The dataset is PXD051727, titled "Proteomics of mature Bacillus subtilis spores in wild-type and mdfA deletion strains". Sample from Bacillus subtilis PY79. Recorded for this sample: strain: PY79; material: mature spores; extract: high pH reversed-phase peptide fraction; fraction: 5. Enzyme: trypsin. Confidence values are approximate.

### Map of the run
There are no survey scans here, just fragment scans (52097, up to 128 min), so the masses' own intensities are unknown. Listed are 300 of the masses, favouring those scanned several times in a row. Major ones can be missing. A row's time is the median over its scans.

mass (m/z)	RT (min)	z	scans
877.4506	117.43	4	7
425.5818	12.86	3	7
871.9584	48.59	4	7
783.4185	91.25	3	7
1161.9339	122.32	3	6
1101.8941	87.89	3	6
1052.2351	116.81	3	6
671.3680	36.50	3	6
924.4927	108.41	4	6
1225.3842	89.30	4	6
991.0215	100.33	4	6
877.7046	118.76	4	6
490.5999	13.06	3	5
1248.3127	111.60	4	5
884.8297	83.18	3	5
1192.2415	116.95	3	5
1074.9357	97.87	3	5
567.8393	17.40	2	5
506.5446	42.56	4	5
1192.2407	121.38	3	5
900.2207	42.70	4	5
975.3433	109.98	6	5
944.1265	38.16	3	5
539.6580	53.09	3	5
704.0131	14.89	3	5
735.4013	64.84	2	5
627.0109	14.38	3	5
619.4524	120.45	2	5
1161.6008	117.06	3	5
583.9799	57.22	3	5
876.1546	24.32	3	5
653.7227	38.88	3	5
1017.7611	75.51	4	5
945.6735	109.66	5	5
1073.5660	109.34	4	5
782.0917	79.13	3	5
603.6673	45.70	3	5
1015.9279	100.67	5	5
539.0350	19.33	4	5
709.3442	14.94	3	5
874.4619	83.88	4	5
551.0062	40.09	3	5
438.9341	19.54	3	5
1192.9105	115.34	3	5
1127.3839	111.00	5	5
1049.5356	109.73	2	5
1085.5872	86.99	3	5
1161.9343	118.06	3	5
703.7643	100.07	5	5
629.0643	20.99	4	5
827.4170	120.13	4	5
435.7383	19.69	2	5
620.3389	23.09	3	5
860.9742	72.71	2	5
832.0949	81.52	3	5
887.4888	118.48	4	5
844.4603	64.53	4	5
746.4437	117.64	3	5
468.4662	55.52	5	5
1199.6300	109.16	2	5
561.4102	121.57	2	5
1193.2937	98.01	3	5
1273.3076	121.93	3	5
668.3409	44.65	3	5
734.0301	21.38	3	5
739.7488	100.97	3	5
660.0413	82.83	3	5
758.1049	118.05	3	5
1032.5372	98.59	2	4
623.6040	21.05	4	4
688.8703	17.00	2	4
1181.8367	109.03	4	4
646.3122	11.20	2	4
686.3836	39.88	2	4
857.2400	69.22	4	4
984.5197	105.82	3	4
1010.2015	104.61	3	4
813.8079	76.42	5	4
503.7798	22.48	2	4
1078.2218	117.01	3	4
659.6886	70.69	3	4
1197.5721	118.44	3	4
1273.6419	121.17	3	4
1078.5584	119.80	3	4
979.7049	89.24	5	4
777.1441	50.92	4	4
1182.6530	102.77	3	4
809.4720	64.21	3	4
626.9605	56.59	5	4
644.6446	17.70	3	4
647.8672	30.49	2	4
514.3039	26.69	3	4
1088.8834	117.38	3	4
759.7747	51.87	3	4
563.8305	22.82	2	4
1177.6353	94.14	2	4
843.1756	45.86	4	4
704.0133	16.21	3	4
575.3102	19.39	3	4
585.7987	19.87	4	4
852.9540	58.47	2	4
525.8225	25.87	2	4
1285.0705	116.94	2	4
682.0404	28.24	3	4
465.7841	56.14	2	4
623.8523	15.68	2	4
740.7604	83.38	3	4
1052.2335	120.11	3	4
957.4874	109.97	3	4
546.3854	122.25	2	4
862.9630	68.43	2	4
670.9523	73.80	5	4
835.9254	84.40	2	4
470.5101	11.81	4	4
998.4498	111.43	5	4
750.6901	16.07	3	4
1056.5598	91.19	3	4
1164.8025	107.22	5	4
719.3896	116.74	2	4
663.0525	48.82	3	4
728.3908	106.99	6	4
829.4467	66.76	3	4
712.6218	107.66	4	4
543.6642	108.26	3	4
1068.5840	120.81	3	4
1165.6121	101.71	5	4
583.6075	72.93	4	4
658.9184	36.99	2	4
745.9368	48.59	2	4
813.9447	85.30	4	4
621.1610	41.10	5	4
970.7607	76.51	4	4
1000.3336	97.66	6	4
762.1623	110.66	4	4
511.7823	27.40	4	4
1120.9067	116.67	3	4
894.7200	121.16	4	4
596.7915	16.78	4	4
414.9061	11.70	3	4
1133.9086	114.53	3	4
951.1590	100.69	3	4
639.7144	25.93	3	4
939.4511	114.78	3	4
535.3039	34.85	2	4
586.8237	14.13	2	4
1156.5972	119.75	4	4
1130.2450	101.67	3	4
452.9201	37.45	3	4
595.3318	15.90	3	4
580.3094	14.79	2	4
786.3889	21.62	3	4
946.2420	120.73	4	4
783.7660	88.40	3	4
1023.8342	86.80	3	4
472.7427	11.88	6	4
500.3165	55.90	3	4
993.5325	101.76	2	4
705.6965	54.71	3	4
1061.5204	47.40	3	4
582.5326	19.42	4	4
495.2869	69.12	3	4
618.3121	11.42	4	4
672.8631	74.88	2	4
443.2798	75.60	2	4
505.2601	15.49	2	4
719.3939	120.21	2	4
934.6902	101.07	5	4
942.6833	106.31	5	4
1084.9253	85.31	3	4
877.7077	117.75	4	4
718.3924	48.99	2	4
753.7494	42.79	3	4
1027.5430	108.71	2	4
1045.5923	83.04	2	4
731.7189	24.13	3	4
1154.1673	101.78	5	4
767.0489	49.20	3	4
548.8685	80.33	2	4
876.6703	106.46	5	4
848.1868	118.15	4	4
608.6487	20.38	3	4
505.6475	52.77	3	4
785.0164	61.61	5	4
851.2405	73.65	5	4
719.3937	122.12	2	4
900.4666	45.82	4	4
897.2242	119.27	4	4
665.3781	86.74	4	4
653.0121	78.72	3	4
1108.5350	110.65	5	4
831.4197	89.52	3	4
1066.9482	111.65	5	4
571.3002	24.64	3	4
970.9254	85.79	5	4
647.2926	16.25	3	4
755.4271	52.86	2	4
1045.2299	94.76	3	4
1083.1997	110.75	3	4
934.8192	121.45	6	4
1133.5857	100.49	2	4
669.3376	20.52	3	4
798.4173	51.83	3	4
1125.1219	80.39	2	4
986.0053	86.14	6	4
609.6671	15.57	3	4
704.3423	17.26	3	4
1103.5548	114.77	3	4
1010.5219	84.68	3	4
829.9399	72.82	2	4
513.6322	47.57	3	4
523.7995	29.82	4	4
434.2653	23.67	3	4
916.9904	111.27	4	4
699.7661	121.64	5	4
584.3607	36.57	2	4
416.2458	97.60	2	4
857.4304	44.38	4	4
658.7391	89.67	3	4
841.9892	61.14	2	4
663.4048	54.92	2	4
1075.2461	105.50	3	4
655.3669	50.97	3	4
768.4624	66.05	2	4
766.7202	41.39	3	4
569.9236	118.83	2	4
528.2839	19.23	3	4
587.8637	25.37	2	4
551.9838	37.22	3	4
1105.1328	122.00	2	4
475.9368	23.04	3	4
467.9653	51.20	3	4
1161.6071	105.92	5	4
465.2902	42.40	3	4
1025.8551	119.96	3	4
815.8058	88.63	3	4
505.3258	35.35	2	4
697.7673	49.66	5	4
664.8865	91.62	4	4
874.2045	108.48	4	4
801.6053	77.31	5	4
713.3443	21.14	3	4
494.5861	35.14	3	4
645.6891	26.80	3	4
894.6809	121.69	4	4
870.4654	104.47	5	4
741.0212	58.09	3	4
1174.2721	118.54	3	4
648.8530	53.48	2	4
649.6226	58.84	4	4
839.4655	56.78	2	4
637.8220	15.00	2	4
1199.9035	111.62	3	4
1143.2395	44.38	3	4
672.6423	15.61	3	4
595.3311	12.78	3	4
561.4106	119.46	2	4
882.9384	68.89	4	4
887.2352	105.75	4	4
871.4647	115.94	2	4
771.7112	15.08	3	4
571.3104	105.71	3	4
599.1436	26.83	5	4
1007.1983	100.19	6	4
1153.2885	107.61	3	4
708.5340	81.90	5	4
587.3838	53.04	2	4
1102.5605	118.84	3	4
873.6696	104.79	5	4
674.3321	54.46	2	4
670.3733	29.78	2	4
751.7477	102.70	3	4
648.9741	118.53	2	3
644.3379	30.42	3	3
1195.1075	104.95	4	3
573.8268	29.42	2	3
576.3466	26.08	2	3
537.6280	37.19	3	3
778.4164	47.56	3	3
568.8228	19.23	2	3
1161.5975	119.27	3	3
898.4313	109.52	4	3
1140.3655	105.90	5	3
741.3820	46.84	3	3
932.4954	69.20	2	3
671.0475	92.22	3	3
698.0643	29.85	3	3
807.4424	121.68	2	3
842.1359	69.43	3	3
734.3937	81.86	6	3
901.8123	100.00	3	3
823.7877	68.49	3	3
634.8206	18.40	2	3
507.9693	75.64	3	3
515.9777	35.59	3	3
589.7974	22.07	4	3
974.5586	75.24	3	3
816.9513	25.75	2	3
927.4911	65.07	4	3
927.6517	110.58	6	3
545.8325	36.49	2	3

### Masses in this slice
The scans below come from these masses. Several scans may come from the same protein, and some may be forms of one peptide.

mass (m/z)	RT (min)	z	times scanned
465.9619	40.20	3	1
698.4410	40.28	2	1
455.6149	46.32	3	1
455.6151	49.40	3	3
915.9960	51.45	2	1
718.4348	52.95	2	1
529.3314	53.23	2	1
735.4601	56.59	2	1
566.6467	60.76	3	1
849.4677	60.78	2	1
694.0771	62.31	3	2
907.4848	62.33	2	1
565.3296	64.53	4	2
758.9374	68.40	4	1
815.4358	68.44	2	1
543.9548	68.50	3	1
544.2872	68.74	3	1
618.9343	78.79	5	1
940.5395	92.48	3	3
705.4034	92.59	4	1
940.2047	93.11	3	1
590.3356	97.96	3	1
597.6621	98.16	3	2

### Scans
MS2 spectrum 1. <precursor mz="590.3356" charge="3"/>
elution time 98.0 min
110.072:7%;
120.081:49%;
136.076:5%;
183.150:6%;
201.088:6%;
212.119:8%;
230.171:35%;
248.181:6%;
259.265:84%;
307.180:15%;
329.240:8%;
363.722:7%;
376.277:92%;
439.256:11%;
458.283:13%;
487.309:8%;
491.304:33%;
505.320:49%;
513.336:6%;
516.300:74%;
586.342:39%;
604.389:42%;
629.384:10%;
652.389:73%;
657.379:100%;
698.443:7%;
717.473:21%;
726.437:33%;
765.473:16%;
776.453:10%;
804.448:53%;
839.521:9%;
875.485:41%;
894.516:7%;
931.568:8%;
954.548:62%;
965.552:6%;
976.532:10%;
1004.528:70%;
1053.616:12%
Peaks accounted for:
imm. F	120.081
int(AE)	201.088
whole tag	230.171
b1	329.240
y1	376.277
b2	458.283
y2-H2O	487.309
y2	505.320
b3	586.342
a4	629.384
y3	652.389
b4	657.379
y4	765.473
a5	776.453
b5	804.448
b6	875.485
y5	894.516
y6	965.552
a7	976.532
b7	1004.528
Potential peptides:
#1 [TMT6plex]-VEQAFAEIFEK[TMT6plex] (confident)
From: Glycolate oxidase subunit GlcD (glcD, P94535)
Probable co-eluting peptide: [TMT6plex]-TGQPLIDVILDK[TMT6plex] (3+, m/z 590.70): y2 491.304, b3 516.300, y3 604.389, y4 717.473, b5 726.437, b6 839.521, y6 931.568, b7 954.548, b8 1053.616

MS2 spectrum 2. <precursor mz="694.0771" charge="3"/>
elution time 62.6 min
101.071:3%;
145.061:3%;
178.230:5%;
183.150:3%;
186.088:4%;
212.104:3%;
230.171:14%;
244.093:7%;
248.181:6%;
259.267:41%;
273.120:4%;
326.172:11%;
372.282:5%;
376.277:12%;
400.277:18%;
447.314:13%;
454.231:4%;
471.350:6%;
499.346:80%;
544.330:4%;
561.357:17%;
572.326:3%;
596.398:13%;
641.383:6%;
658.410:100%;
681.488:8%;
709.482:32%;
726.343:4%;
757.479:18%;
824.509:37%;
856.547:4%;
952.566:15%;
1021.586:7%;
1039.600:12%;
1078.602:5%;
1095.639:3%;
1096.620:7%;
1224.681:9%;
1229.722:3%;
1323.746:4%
Peaks accounted for:
imm. Q	101.071
int(SG)	145.061
int(GQ)	186.088
int(PN)	212.104
whole tag	230.171
int(DQ)	244.093
int(QSG)	273.120
int(PID)	326.172
a2	372.282
y1	376.277
b2	400.277
y2	447.314
int(PIDQ)	454.231
a3	471.350
b3	499.346
y3-NH3	544.330
y3	561.357
b4	596.398
y4-NH3	641.383
y4	658.410
a5	681.488
b5	709.482
y5	757.479
b6	824.509
y6	856.547
b7	952.566
b8-H2O	1021.586
b8	1039.600
b9-H2O	1078.602
b9	1096.620
b10	1224.681
b11	1323.746
Potential peptides:
#1 [TMT6plex]-GIVPIDQSGQVVPNAK[TMT6plex] (confident)
From: Uncharacterized isochorismatase family protein YwoC (ywoC, P94573)

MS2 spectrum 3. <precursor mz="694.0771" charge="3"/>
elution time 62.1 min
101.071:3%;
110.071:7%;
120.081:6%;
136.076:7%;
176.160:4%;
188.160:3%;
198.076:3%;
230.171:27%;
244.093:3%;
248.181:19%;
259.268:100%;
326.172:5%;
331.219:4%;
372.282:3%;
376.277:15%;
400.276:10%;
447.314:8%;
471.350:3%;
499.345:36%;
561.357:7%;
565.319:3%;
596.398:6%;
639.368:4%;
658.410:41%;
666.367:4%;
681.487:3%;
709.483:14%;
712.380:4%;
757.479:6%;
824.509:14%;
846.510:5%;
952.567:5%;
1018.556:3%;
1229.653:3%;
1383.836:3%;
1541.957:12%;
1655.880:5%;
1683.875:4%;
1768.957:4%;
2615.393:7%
The same precursor as scan 2. Shared peaks include scan 2's b5, b6, b7, y1, y2, y3, y4 and y5.
Peaks accounted for:
imm. Q	101.071
whole tag	230.171
int(PID)	326.172
a2	372.282
y1	376.277
b2	400.276
y2	447.314
a3	471.350
b3	499.345
y3	561.357
b4	596.398
y4	658.410
a5	681.487
b5	709.483
y5	757.479
b6	824.509
b7	952.567
Potential peptides:
#1 [TMT6plex]-GIVPIDQSGQVVPNAK[TMT6plex] (confident)
From: Uncharacterized isochorismatase family protein YwoC (ywoC, P94573)

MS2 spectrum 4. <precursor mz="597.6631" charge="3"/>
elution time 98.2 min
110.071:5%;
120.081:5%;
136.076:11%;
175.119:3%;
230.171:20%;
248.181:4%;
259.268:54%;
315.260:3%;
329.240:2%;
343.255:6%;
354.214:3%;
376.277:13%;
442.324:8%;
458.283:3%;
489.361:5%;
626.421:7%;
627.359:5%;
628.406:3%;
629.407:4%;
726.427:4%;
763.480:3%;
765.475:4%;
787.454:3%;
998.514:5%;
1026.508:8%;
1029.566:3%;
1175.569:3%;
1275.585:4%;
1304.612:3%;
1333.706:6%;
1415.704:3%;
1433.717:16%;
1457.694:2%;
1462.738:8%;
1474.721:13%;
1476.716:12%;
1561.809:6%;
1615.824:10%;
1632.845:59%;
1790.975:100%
Peaks accounted for:
imm. F	120.081
whole tag	230.171
b1	329.240
y1	376.277
b2	458.283
y4	765.475
a7	998.514
b7	1026.508
y9	1333.706
b10	1415.704
y10	1462.738
prec	1790.975
Potential peptides:
#1 [TMT6plex]-VEQAFAEIFEK[TMT6plex] and a sodium ion in place of a proton (+21.982 Da), position not fixed by the fragments (unlikely)
From: Glycolate oxidase subunit GlcD (glcD, P94535), if the peptide is right

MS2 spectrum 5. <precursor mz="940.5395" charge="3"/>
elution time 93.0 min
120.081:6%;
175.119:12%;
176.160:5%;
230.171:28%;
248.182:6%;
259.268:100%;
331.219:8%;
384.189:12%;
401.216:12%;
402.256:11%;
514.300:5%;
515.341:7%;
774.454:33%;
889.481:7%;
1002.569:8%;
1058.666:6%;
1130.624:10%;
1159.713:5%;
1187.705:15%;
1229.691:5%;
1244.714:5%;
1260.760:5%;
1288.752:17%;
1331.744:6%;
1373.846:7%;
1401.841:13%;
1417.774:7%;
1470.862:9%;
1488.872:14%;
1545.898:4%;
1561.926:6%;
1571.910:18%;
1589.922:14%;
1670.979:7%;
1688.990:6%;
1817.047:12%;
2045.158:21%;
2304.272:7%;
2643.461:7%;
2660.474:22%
Peaks accounted for:
imm. F	120.081
y1	175.119
whole tag	230.171
b1	331.219
y3-NH3	384.189
y3	401.216
b2	402.256
y4	514.300
b3	515.341
y6	774.454
y7	889.481
y8	1002.569
b6	1058.666
y9	1130.624
a7	1159.713
b7	1187.705
y10	1229.691
a8	1260.760
b8	1288.752
a9	1373.846
b9	1401.841
y12	1417.774
b10-H2O	1470.862
b10	1488.872
a11	1561.926
b11-H2O	1571.910
b11	1589.922
b12-H2O	1670.979
b12	1688.990
b13	1817.047
b15	2045.158
y18	2304.272
Potential peptides:
#1 [TMT6plex]-TAIGK[TMT6plex]EETLSTVQLDFLLPER picked at isotope +1 (confident)
From: Threonine--tRNA ligase 1 (thrS, P18255)

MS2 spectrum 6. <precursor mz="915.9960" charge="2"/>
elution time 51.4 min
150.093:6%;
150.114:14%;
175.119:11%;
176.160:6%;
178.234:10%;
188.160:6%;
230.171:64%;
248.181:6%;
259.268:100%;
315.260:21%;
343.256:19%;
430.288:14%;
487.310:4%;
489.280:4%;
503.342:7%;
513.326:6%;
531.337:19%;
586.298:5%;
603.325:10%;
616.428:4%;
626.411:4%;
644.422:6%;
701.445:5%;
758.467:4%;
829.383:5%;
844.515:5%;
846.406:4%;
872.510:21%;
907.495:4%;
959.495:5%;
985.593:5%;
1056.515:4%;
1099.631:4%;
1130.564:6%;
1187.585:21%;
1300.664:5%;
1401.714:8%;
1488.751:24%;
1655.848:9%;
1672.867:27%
Peaks accounted for:
y1	175.119
whole tag	230.171
a1	315.260
b1	343.256
b2	430.288
y5	489.280
a3	503.342
b3-H2O	513.326
b3	531.337
y6-NH3	586.298
y6	603.325
a4	616.428
b4-H2O	626.411
b4	644.422
b5	701.445
b6	758.467
y8-NH3	829.383
a7	844.515
y8	846.406
b7	872.510
prec-NH3^2	907.495
y9	959.495
b8	985.593
y10-NH3	1056.515
b9	1099.631
y11	1130.564
y12	1187.585
y13	1300.664
y14	1401.714
y15	1488.751
Potential peptides:
#1 [TMT6plex]-ISTIGGNINENSGGLR (confident)
From: Glycolate oxidase subunit GlcD (glcD, P94535)

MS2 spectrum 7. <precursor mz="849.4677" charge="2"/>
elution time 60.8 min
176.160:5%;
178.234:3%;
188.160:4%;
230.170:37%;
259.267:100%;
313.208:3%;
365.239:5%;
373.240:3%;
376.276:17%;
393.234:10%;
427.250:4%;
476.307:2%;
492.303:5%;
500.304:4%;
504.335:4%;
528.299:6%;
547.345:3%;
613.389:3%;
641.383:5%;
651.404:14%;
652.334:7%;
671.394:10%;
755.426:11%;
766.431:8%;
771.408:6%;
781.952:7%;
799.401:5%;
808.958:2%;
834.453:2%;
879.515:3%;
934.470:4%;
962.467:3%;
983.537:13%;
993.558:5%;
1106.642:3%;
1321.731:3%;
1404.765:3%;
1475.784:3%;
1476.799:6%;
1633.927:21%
Peaks accounted for:
whole tag	230.170
y1	376.276
b2-CH4SO	427.250
y2	504.335
b3-CH4SO	528.299
b4-CH4SO	641.383
y3	651.404
b5-CH4SO	755.426
y4	766.431
y5	879.515
b7-CH4SO	983.537
y6	993.558
y7	1106.642
y9	1321.731
Potential peptides:
#1 [TMT6plex]-M[Oxidation]NTLNIDFQK[TMT6plex] (confident)
From: Uncharacterized isochorismatase family protein YwoC (ywoC, P94573)

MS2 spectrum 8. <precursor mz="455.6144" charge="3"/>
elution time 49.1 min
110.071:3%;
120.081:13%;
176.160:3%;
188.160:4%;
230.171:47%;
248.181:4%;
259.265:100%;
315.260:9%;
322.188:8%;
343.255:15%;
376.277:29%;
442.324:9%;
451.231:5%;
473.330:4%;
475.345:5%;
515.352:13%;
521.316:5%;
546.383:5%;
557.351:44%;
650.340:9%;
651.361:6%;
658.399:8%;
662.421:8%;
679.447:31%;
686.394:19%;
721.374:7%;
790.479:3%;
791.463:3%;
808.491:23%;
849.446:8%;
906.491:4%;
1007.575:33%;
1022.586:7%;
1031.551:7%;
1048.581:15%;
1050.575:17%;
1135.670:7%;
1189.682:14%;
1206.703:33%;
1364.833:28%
Peaks accounted for:
imm. F	120.081
whole tag	230.171
a1	315.260
b1	343.255
y1	376.277
b2	442.324
y2-NH3	515.352
b3	557.351
a4	658.399
y3-NH3	662.421
y3	679.447
b4	686.394
y4-H2O	790.479
y4-NH3	791.463
y4	808.491
y5-NH3	906.491
y6	1022.586
prec	1364.833
Potential peptides:
#1 [TMT6plex]-LVDEFRK[TMT6plex] (confident)
From: Uncharacterized isochorismatase family protein YwoC (ywoC, P94573)

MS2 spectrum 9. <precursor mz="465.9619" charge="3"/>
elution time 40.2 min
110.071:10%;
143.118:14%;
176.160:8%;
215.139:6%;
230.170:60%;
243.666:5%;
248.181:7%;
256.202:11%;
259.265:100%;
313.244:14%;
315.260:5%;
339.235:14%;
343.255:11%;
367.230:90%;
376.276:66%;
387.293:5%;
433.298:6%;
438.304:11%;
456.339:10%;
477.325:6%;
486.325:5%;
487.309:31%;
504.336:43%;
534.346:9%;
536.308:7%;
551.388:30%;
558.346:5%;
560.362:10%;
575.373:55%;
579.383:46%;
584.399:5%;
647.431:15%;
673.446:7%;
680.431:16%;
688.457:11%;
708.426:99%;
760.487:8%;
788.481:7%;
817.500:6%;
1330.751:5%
Peaks accounted for:
imm. H	110.071
whole tag	230.170
a1	339.235
b1	367.230
y1	376.276
a2	438.304
y2-H2O	486.325
y2-NH3	487.309
y2	504.336
a3	551.388
y3-NH3	558.346
y3	575.373
b3	579.383
a4	680.431
y4	688.457
b4	708.426
y5	817.500
Potential peptides:
#1 [TMT6plex]-HVIEIAQK[TMT6plex] (confident)
From: 1-(5-phosphoribosyl)-5-[(5-phosphoribosylamino)methylideneamino] imidazole-4-carboxamide isomerase (hisA, O35006)

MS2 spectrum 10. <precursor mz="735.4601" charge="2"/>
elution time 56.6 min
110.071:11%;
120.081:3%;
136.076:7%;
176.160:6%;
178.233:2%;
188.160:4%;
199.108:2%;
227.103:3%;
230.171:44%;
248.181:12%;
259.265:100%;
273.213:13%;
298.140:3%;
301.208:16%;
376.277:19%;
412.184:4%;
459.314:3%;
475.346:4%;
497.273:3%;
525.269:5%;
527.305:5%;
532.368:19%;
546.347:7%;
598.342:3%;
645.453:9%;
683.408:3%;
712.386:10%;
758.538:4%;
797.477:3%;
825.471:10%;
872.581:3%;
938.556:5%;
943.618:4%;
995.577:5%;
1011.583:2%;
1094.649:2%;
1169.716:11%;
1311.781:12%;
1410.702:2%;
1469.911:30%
Peaks accounted for:
whole tag	230.171
a1	273.213
int(PEA)	298.140
b1	301.208
y1	376.277
int(PEAN)	412.184
y2	475.346
int(PEANL)	525.269
b3	527.305
y3	532.368
b4	598.342
y4	645.453
b5	712.386
y5	758.538
a6	797.477
b6	825.471
y6	872.581
b7	938.556
y7	943.618
b8	995.577
b9	1094.649
y9	1169.716
prec	1469.911
Potential peptides:
#1 [TMT6plex]-APEANLIGVK[TMT6plex] (confident)
From: Serine protease AprX (aprX, O31788)

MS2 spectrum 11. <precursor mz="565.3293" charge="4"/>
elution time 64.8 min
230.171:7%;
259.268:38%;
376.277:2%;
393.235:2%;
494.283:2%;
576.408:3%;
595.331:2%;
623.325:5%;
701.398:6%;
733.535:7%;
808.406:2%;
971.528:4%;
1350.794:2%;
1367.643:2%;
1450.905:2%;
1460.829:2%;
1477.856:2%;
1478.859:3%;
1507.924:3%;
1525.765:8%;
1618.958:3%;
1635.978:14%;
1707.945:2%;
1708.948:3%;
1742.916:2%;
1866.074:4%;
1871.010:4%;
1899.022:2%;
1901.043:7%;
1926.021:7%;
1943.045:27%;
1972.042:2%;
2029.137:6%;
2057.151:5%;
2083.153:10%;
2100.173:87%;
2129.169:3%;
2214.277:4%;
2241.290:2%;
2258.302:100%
Peaks accounted for:
whole tag	230.171
y1	376.277
b1	393.235
b2	494.283
a3	595.331
b3	623.325
y2	733.535
y10-NH3	1618.958
y12	1866.074
prec	2258.302
Potential peptides:
#1 [TMT6plex]-YTENGRFVSELK[TMT6plex]K[TMT6plex] (possible)
From: SDR family NAD(P)-dependent oxidoreductase (J5227_15640, A0A8I2B6D5), if the peptide is right

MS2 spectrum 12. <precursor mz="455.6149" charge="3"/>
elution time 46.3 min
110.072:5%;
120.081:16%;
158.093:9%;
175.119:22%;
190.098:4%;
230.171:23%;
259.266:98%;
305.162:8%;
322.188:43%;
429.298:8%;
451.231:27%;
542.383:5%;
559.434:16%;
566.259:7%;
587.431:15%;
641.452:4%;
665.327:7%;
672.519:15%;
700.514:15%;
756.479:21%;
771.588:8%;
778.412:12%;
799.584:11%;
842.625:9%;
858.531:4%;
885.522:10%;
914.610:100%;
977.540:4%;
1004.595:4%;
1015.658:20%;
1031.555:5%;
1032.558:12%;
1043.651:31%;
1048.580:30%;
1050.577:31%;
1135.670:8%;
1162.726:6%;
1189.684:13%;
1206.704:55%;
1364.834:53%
Peaks accounted for:
imm. F	120.081
y1-NH3	158.093
y1	175.119
whole tag	230.171
y2-NH3	305.162
y2	322.188
y3	451.231
a1	559.434
y4	566.259
b1	587.431
y5	665.327
a2	672.519
b2	700.514
a3	771.588
y6	778.412
b3	799.584
b4	914.610
a5	1015.658
b5	1043.651
prec	1364.834
Potential peptides:
#1 [TMT6plex]-K[TMT6plex]LVDEFR (confident)
From: Uncharacterized isochorismatase family protein YwoC (ywoC, P94573)

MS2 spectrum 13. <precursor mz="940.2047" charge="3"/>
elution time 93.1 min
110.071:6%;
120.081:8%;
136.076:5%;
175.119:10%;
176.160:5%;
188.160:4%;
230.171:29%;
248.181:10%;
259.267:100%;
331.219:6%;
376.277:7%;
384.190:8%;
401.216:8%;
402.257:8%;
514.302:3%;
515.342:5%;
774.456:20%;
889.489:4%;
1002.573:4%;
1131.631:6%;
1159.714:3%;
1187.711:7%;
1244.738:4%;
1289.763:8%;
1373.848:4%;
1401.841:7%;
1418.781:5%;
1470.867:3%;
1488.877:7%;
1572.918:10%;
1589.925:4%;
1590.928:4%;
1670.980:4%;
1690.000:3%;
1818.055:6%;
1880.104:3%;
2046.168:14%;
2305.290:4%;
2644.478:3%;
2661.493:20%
Peaks accounted for:
imm. F	120.081
y1	175.119
whole tag	230.171
b1	331.219
y3-NH3	384.190
y3	401.216
b2	402.257
y4	514.302
b3	515.342
y6	774.456
y7	889.489
y8	1002.573
a7	1159.714
b7	1187.711
a9	1373.848
b9	1401.841
b10-H2O	1470.867
b10	1488.877
b11	1589.925
b11 iso1	1590.928
b12-H2O	1670.980
b20	2644.478
Potential peptides:
#1 [TMT6plex]-TAIGK[TMT6plex]EETLSTVQLDFLLPER (confident)
From: Threonine--tRNA ligase 1 (thrS, P18255)

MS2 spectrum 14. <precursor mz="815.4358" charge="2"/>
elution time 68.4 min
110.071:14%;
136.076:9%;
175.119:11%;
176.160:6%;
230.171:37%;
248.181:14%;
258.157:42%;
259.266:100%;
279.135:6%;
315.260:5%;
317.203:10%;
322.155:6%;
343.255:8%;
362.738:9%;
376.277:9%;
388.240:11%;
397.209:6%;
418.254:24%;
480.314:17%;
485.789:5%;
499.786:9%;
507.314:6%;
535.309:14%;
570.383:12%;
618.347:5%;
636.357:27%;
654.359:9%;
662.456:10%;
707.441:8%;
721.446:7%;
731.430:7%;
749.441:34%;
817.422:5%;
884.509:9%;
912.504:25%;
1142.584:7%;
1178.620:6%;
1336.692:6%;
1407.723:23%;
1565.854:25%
Peaks accounted for:
imm. Y	136.076
y1	175.119
whole tag	230.171
y2-CH4SO	258.157
b1	317.203
y2	322.155
b2	388.240
int(PAID)	397.209
a3	507.314
b3	535.309
b4-H2O	618.347
b4	636.357
y6-CH4SO	654.359
a5	721.446
b5-H2O	731.430
b5	749.441
y7-CH4SO	817.422
a6	884.509
b6	912.504
y10-CH4SO	1178.620
Potential peptides:
#1 [TMT6plex]-SAFTLYPAIDM[Oxidation]R (probable)
From: 1-(5-phosphoribosyl)-5-[(5-phosphoribosylamino)methylideneamino] imidazole-4-carboxamide isomerase (hisA, O35006)

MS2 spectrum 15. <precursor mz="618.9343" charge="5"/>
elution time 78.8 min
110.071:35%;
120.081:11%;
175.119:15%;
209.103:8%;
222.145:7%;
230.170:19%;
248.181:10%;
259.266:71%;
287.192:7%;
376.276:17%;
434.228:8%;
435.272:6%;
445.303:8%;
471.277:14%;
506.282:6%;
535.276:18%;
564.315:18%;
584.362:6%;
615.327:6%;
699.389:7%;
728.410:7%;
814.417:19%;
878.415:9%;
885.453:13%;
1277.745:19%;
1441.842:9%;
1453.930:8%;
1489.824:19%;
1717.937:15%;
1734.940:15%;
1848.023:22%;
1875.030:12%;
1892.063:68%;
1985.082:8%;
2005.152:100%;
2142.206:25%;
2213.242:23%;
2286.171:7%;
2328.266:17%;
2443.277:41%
Peaks accounted for:
imm. H	110.071
imm. F	120.081
y1	175.119
int(AH)	209.103
whole tag	230.170
b1	287.192
b2	434.228
y3	435.272
b3-CH4SO	471.277
b3	535.276
y4	564.315
b4-CH4SO	584.362
b5-CH4SO	699.389
b6-CH4SO	814.417
b6	878.415
b7-CH4SO	885.453
y8	1277.745
y10	1489.824
y13-NH3	1875.030
y13	1892.063
y14	2005.152
y15	2142.206
y16	2213.242
y17	2328.266
y18	2443.277
Potential peptides:
#1 [TMT6plex]-GM[Oxidation]TLN[Deamidated]DAHIFVRPDQIK[TMT6plex]DEFIR (confident)
From: Threonine--tRNA ligase 1 (thrS, P18255)

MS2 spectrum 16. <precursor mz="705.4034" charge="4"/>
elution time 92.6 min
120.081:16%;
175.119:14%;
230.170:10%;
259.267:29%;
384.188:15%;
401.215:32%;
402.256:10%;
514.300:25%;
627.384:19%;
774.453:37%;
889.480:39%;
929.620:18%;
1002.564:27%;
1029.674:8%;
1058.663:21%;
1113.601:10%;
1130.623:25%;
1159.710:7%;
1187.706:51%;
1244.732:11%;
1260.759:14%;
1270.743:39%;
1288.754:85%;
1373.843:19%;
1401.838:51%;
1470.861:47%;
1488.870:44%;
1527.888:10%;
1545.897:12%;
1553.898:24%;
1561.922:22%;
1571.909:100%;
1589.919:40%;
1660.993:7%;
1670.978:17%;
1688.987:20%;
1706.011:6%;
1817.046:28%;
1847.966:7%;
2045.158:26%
Same neutral mass as scan 13, in a different charge state. The peaks in common include scan 13's b10, b11, y1, y3, y4, y6, y7 and y8.
Peaks accounted for:
imm. F	120.081
y1	175.119
whole tag	230.170
y3-NH3	384.188
y3	401.215
b2	402.256
y4	514.300
y5	627.384
y6	774.453
y7	889.480
b5	929.620
y8	1002.564
b6	1058.663
y9-NH3	1113.601
y9	1130.623
a7	1159.710
b7	1187.706
a8	1260.759
b8-H2O	1270.743
b8	1288.754
a9	1373.843
b9	1401.838
b10-H2O	1470.861
b10	1488.870
a11	1561.922
b11-H2O	1571.909
b11	1589.919
a12	1660.993
b12-H2O	1670.978
b12	1688.987
b13	1817.046
b15	2045.158
Potential peptides:
#1 [TMT6plex]-TAIGK[TMT6plex]EETLSTVQLDFLLPER (confident)
From: Threonine--tRNA ligase 1 (thrS, P18255)

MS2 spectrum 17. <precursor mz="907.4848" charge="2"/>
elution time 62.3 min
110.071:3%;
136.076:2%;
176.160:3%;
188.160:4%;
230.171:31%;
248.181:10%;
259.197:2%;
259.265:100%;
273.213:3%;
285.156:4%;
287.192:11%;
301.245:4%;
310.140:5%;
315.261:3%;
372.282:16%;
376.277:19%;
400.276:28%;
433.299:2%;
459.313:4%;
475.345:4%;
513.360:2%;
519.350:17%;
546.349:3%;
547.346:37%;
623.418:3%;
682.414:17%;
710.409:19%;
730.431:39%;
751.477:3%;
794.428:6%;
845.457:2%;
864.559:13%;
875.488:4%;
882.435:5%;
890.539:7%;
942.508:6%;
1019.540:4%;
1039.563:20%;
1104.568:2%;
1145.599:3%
Peaks accounted for:
imm. Y	136.076
whole tag	230.171
a1	259.197
b1	287.192
int(PPD)	310.140
a2	372.282
y1	376.277
b2	400.276
y2-CH4SO	459.313
a3	519.350
y3-CH4SO	546.349
b3	547.346
a4	682.414
b4	710.409
y5-CH4SO	730.431
y5	794.428
y6-CH4SO	845.457
y7-CH4SO	942.508
b7	1019.540
y8-CH4SO	1039.563
Potential peptides:
#1 [TMT6plex]-GLFYPPDPSSM[Oxidation]K[TMT6plex] picked at isotope +1 (confident)
From: Glycolate oxidase subunit GlcD (glcD, P94535)

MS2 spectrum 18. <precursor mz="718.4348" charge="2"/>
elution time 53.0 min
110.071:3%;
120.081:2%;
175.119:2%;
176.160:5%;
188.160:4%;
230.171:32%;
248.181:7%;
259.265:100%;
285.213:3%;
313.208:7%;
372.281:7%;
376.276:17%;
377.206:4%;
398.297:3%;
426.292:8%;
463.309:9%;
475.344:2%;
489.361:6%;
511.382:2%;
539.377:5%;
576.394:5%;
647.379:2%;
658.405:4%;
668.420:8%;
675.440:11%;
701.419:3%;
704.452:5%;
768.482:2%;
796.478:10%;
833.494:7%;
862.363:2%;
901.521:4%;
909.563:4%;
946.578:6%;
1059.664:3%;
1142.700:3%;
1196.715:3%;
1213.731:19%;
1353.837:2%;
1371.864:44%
Peaks accounted for:
whole tag	230.171
y1	376.276
b1	377.206
b2-CH4SO	426.292
y2	463.309
b3-CH4SO	539.377
y3	576.394
b4-CH4SO	668.420
y4	704.452
b5-CH4SO	796.478
y5	833.494
b6-CH4SO	909.563
y6	946.578
y7	1059.664
Potential peptides:
#1 [TMT6plex]-M[Oxidation]IIEQISK[TMT6plex] (probable)
From: Uncharacterized protein YkzC (ykzC, O31720)

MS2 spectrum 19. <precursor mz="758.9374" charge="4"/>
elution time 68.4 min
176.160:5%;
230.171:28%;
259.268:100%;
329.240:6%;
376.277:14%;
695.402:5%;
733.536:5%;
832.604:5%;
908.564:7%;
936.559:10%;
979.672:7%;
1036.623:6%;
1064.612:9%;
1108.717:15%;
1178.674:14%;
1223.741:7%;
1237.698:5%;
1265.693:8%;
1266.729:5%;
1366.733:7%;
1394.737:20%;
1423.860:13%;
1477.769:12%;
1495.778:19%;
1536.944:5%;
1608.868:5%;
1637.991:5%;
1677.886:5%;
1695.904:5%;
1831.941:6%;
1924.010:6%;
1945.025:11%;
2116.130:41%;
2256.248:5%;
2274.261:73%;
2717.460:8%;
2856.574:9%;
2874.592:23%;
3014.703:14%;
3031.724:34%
Peaks accounted for:
whole tag	230.171
y1	376.277
y2	733.536
y3	832.604
a4	908.564
b4	936.559
y4	979.672
a5	1036.623
b5	1064.612
y5	1108.717
y6	1223.741
a7	1237.698
b7	1265.693
a8	1366.733
b8	1394.737
y8	1423.860
b9-H2O	1477.769
b9	1495.778
y9	1536.944
b10	1608.868
y10	1637.991
b11-H2O	1677.886
b11	1695.904
b13	1924.010
prec	3031.724
Potential peptides:
#1 [TMT6plex]-K[TMT6plex]YGEQNSETISLDEFVK[TMT6plex]K[TMT6plex] picked at isotope +1 (confident)
From: Threonine--tRNA ligase 1 (thrS, P18255)

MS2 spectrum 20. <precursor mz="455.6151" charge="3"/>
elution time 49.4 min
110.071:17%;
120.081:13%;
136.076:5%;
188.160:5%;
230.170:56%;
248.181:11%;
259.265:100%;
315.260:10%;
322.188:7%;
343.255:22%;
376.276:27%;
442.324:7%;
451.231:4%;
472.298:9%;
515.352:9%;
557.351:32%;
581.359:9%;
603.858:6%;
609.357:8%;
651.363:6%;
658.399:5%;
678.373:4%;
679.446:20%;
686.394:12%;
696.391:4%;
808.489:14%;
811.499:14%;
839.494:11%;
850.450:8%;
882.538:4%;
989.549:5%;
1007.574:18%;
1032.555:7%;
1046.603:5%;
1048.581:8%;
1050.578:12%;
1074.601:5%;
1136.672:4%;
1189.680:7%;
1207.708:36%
Same precursor as scan 8 and at about the same time. Recurring here: scan 8's b1, b2, b3, b4, y1, y3 and y4.
Peaks accounted for:
imm. F	120.081
whole tag	230.170
a1	315.260
b1	343.255
y1	376.276
b2	442.324
y2-NH3	515.352
b3	557.351
a4	658.399
y3	679.446
b4	686.394
y4	808.489
Potential peptides:
#1 [TMT6plex]-LVDEFRK[TMT6plex] (confident)
From: Uncharacterized isochorismatase family protein YwoC (ywoC, P94573)

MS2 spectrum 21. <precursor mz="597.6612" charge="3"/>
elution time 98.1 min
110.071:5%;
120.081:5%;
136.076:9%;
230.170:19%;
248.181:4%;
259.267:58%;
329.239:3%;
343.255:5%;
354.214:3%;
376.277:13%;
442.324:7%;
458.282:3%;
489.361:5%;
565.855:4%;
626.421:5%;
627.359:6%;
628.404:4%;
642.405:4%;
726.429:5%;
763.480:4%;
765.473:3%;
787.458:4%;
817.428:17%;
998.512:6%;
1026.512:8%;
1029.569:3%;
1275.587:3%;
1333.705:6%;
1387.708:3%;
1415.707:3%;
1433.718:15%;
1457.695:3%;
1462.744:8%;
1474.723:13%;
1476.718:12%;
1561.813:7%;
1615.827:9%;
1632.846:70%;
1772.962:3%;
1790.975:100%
Peaks accounted for:
imm. F	120.081
whole tag	230.170
b1	329.239
y1	376.277
b2	458.282
y4	765.473
a7	998.512
b7	1026.512
y9	1333.705
a10	1387.708
b10	1415.707
y10	1462.744
prec	1790.975
Potential peptides:
#1 [TMT6plex]-VEQAFAEIFEK[TMT6plex] with a sodium ion in place of a proton (+21.982 Da) (unlocalised) (unlikely)
From: Glycolate oxidase subunit GlcD (glcD, P94535), if the peptide is right

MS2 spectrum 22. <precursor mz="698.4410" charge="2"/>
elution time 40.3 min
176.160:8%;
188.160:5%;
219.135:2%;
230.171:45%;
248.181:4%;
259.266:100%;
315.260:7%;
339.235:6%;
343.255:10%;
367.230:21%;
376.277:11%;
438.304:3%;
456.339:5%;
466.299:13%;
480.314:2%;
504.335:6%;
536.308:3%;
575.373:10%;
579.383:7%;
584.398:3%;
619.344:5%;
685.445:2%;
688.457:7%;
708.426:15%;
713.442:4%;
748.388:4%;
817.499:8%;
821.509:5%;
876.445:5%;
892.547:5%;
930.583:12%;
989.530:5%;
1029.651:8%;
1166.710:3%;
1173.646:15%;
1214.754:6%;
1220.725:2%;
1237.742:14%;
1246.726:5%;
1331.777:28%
Same neutral mass as scan 9, in a different charge state and at about the same time. The peaks in common include that scan's b1, b3, b4, y1, y2, y3, y4 and y5.
Peaks accounted for:
whole tag	230.171
a1	339.235
b1	367.230
y1	376.277
a2	438.304
b2	466.299
y2	504.335
y3	575.373
b3	579.383
y4	688.457
b4	708.426
y5	817.499
b5	821.509
b6	892.547
y6	930.583
y7	1029.651
Potential peptides:
#1 [TMT6plex]-HVIEIAQK[TMT6plex] (confident)
From: 1-(5-phosphoribosyl)-5-[(5-phosphoribosylamino)methylideneamino] imidazole-4-carboxamide isomerase (hisA, O35006)

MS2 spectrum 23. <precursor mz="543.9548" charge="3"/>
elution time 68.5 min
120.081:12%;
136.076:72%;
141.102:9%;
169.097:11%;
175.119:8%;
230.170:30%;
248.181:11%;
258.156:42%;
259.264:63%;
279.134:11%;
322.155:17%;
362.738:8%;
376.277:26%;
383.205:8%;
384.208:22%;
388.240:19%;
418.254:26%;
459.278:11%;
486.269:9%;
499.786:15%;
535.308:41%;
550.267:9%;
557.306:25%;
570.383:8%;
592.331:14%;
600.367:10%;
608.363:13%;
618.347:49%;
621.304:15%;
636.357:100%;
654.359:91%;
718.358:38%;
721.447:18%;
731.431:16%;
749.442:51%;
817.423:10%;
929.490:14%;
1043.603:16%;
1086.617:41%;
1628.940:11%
The same neutral mass as scan 14, in a different charge state and at about the same time. Recurring here: that scan's b2, b3, b4, b5, y1 and y2.
Peaks accounted for:
imm. F	120.081
imm. Y	136.076
int(PA-CO)	141.102
int(PA)	169.097
y1	175.119
whole tag	230.170
y2-CH4SO	258.156
y2	322.155
b2	388.240
y4-CH4SO	486.269
b3	535.308
y4	550.267
y5-CH4SO	557.306
a4	608.363
b4-H2O	618.347
y5	621.304
b4	636.357
y6-CH4SO	654.359
y6	718.358
a5	721.447
b5-H2O	731.431
b5	749.442
y7-CH4SO	817.423
Potential peptides:
#1 [TMT6plex]-SAFTLYPAIDM[Oxidation]R (confident)
From: 1-(5-phosphoribosyl)-5-[(5-phosphoribosylamino)methylideneamino] imidazole-4-carboxamide isomerase (hisA, O35006)

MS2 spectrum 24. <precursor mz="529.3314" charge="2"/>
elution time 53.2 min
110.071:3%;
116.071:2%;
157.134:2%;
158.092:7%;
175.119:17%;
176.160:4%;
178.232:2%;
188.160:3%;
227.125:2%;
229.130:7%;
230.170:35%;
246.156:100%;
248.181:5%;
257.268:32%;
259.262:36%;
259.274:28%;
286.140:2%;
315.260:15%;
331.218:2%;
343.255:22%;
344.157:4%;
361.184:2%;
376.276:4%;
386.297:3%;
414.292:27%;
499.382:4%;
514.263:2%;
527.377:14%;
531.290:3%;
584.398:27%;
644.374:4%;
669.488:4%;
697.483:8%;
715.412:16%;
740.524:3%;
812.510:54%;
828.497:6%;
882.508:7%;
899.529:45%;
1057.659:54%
Peaks accounted for:
y1-NH3	158.092
y1	175.119
y2-NH3	229.130
whole tag	230.170
y2	246.156
int(GLD)	286.140
a1	315.260
b1	343.255
y3-NH3	344.157
y3	361.184
a2	386.297
b2	414.292
a3	499.382
y5-NH3	514.263
b3	527.377
y5	531.290
b4	584.398
y6	644.374
a5	669.488
b5	697.483
y7	715.412
b6	812.510
prec	1057.659
Potential peptides:
#1 [TMT6plex]-IAIGLDAR (confident)
From: 1-(5-phosphoribosyl)-5-[(5-phosphoribosylamino)methylideneamino] imidazole-4-carboxamide isomerase (hisA, O35006)

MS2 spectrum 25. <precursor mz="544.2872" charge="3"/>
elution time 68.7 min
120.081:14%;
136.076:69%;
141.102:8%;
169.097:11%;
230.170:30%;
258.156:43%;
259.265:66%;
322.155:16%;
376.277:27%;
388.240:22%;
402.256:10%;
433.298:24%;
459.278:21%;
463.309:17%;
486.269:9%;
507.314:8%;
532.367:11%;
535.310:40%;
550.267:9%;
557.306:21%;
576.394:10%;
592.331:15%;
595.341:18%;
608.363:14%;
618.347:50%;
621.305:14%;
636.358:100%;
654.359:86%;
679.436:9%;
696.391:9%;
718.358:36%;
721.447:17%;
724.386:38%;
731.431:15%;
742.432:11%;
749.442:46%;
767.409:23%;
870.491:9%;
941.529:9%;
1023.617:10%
Peaks accounted for:
imm. F	120.081
imm. Y	136.076
int(PA-CO)	141.102
int(PA)	169.097
whole tag	230.170
y2-CH4SO	258.156
y2	322.155
b2	388.240
y4-CH4SO	486.269
a3	507.314
b3	535.310
y4	550.267
y5-CH4SO	557.306
a4	608.363
b4-H2O	618.347
y5	621.305
b4	636.358
y6-CH4SO	654.359
y6	718.358
a5	721.447
b5-H2O	731.431
b5	749.442
Potential peptides:
#1 [TMT6plex]-SAFTLYPAIDM[Oxidation]R picked at isotope +1 (confident)
From: 1-(5-phosphoribosyl)-5-[(5-phosphoribosylamino)methylideneamino] imidazole-4-carboxamide isomerase (hisA, O35006)

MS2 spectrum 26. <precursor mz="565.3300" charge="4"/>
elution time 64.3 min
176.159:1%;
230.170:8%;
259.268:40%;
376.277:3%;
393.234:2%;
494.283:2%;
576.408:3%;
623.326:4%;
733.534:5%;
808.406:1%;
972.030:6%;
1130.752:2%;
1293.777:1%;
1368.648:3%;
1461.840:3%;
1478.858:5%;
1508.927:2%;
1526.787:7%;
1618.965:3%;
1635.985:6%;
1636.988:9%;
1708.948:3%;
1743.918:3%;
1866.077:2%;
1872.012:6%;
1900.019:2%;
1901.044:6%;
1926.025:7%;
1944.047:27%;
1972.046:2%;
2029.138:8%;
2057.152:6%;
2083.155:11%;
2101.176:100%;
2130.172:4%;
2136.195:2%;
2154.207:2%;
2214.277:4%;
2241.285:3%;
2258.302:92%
Peaks accounted for:
whole tag	230.170
y1	376.277
b1	393.234
b2	494.283
b3	623.326
y2	733.534
y10-NH3	1618.965
y10	1635.985
y10 iso1	1636.988
y12	1866.077
prec	2258.302
Potential peptides:
#1 [TMT6plex]-YTENGRFVSELK[TMT6plex]K[TMT6plex] (possible)
From: SDR family NAD(P)-dependent oxidoreductase (J5227_15640, A0A8I2B6D5), if the peptide is right

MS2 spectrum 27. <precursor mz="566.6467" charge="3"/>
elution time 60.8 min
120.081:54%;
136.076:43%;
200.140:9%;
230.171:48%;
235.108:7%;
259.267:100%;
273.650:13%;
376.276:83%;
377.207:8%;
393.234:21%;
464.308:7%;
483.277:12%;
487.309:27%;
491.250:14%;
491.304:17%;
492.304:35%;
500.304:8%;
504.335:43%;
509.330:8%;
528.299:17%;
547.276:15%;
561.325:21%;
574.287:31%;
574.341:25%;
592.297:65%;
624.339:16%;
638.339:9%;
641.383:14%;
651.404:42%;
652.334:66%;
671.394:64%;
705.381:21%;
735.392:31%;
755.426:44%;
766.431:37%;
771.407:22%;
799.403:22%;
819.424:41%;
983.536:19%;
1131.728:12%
Same neutral mass as scan 7, in a different charge state and at about the same time. Recurring here: scan 7's y1, y2, y3 and y4.
Peaks accounted for:
imm. F	120.081
whole tag	230.171
y1	376.276
b1	377.207
y2-NH3	487.309
b2	491.250
y2	504.335
b3-CH4SO	528.299
b3-H2O	574.287
b3	592.297
b4-CH4SO	641.383
y3	651.404
b4	705.381
b5-CH4SO	755.426
y4	766.431
b5	819.424
b7-CH4SO	983.536
Potential peptides:
#1 [TMT6plex]-M[Oxidation]NTLNIDFQK[TMT6plex] (confident)
From: Uncharacterized isochorismatase family protein YwoC (ywoC, P94573)

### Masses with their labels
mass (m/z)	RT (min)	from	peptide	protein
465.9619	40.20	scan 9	[TMT6plex]-HVIEIAQK[TMT6plex]	hisA
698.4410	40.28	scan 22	[TMT6plex]-HVIEIAQK[TMT6plex]	hisA
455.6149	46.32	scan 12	[TMT6plex]-K[TMT6plex]LVDEFR	ywoC
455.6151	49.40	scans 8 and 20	[TMT6plex]-LVDEFRK[TMT6plex]	ywoC
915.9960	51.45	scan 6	[TMT6plex]-ISTIGGNINENSGGLR	glcD
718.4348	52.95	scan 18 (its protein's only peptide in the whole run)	[TMT6plex]-M[Oxidation]IIEQISK[TMT6plex]	ykzC (rests on one peptide)
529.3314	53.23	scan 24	[TMT6plex]-IAIGLDAR	hisA
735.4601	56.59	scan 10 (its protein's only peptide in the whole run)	[TMT6plex]-APEANLIGVK[TMT6plex]	aprX (rests on one peptide)
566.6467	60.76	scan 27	[TMT6plex]-M[Oxidation]NTLNIDFQK[TMT6plex]	ywoC
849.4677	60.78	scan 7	[TMT6plex]-M[Oxidation]NTLNIDFQK[TMT6plex]	ywoC
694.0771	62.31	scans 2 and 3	[TMT6plex]-GIVPIDQSGQVVPNAK[TMT6plex]	ywoC
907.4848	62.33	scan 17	[TMT6plex]-GLFYPPDPSSM[Oxidation]K[TMT6plex] picked at isotope +1	glcD
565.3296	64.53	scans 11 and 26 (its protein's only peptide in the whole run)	[TMT6plex]-YTENGRFVSELK[TMT6plex]K[TMT6plex] (only a guess)	SDR family NAD(P)-dependent oxidoreductase (A0A8I2B6D5), if the peptide is right (rests on one peptide)
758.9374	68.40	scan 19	[TMT6plex]-K[TMT6plex]YGEQNSETISLDEFVK[TMT6plex]K[TMT6plex] picked at isotope +1	thrS
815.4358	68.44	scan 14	[TMT6plex]-SAFTLYPAIDM[Oxidation]R	hisA
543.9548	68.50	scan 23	[TMT6plex]-SAFTLYPAIDM[Oxidation]R	hisA
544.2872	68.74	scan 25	[TMT6plex]-SAFTLYPAIDM[Oxidation]R picked at isotope +1	hisA
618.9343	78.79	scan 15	[TMT6plex]-GM[Oxidation]TLN[Deamidated]DAHIFVRPDQIK[TMT6plex]DEFIR	thrS
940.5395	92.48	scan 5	[TMT6plex]-TAIGK[TMT6plex]EETLSTVQLDFLLPER picked at isotope +1	thrS
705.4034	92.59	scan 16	[TMT6plex]-TAIGK[TMT6plex]EETLSTVQLDFLLPER	thrS
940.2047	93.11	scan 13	[TMT6plex]-TAIGK[TMT6plex]EETLSTVQLDFLLPER	thrS
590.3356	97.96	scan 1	[TMT6plex]-VEQAFAEIFEK[TMT6plex]	glcD
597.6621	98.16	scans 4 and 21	[TMT6plex]-VEQAFAEIFEK[TMT6plex], carrying a sodium ion in place of a proton (+21.982 Da) at an undetermined site (only a guess)	glcD, if the peptide is right

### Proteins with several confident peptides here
- Scans 1, 6 and 17: 3 peptides of Glycolate oxidase subunit GlcD (glcD, P94535). These scans cover residues 126-153 and 395-405 of its 470 residues. Scans 4 and 21 may belong here too.
- Scans 2, 3, 7, 8, 12, 20 and 27: 4 peptides of Uncharacterized isochorismatase family protein YwoC (ywoC, P94573). These scans cover residues 2-11 and 22-45 of its 189 residues.
- Scans 5, 13, 15, 16 and 19: 3 peptides of Threonine--tRNA ligase 1 (thrS, P18255). These scans cover residues 382-403, 480-500 and 619-636 of its 643 residues.
- Scans 9, 14, 22, 23, 24 and 25: 3 peptides of 1-(5-phosphoribosyl)-5-[(5-phosphoribosylamino)methylideneamino] imidazole-4-carboxamide isomerase (hisA, O35006). These scans cover residues 2-13, 68-75 and 127-134 of its 245 residues.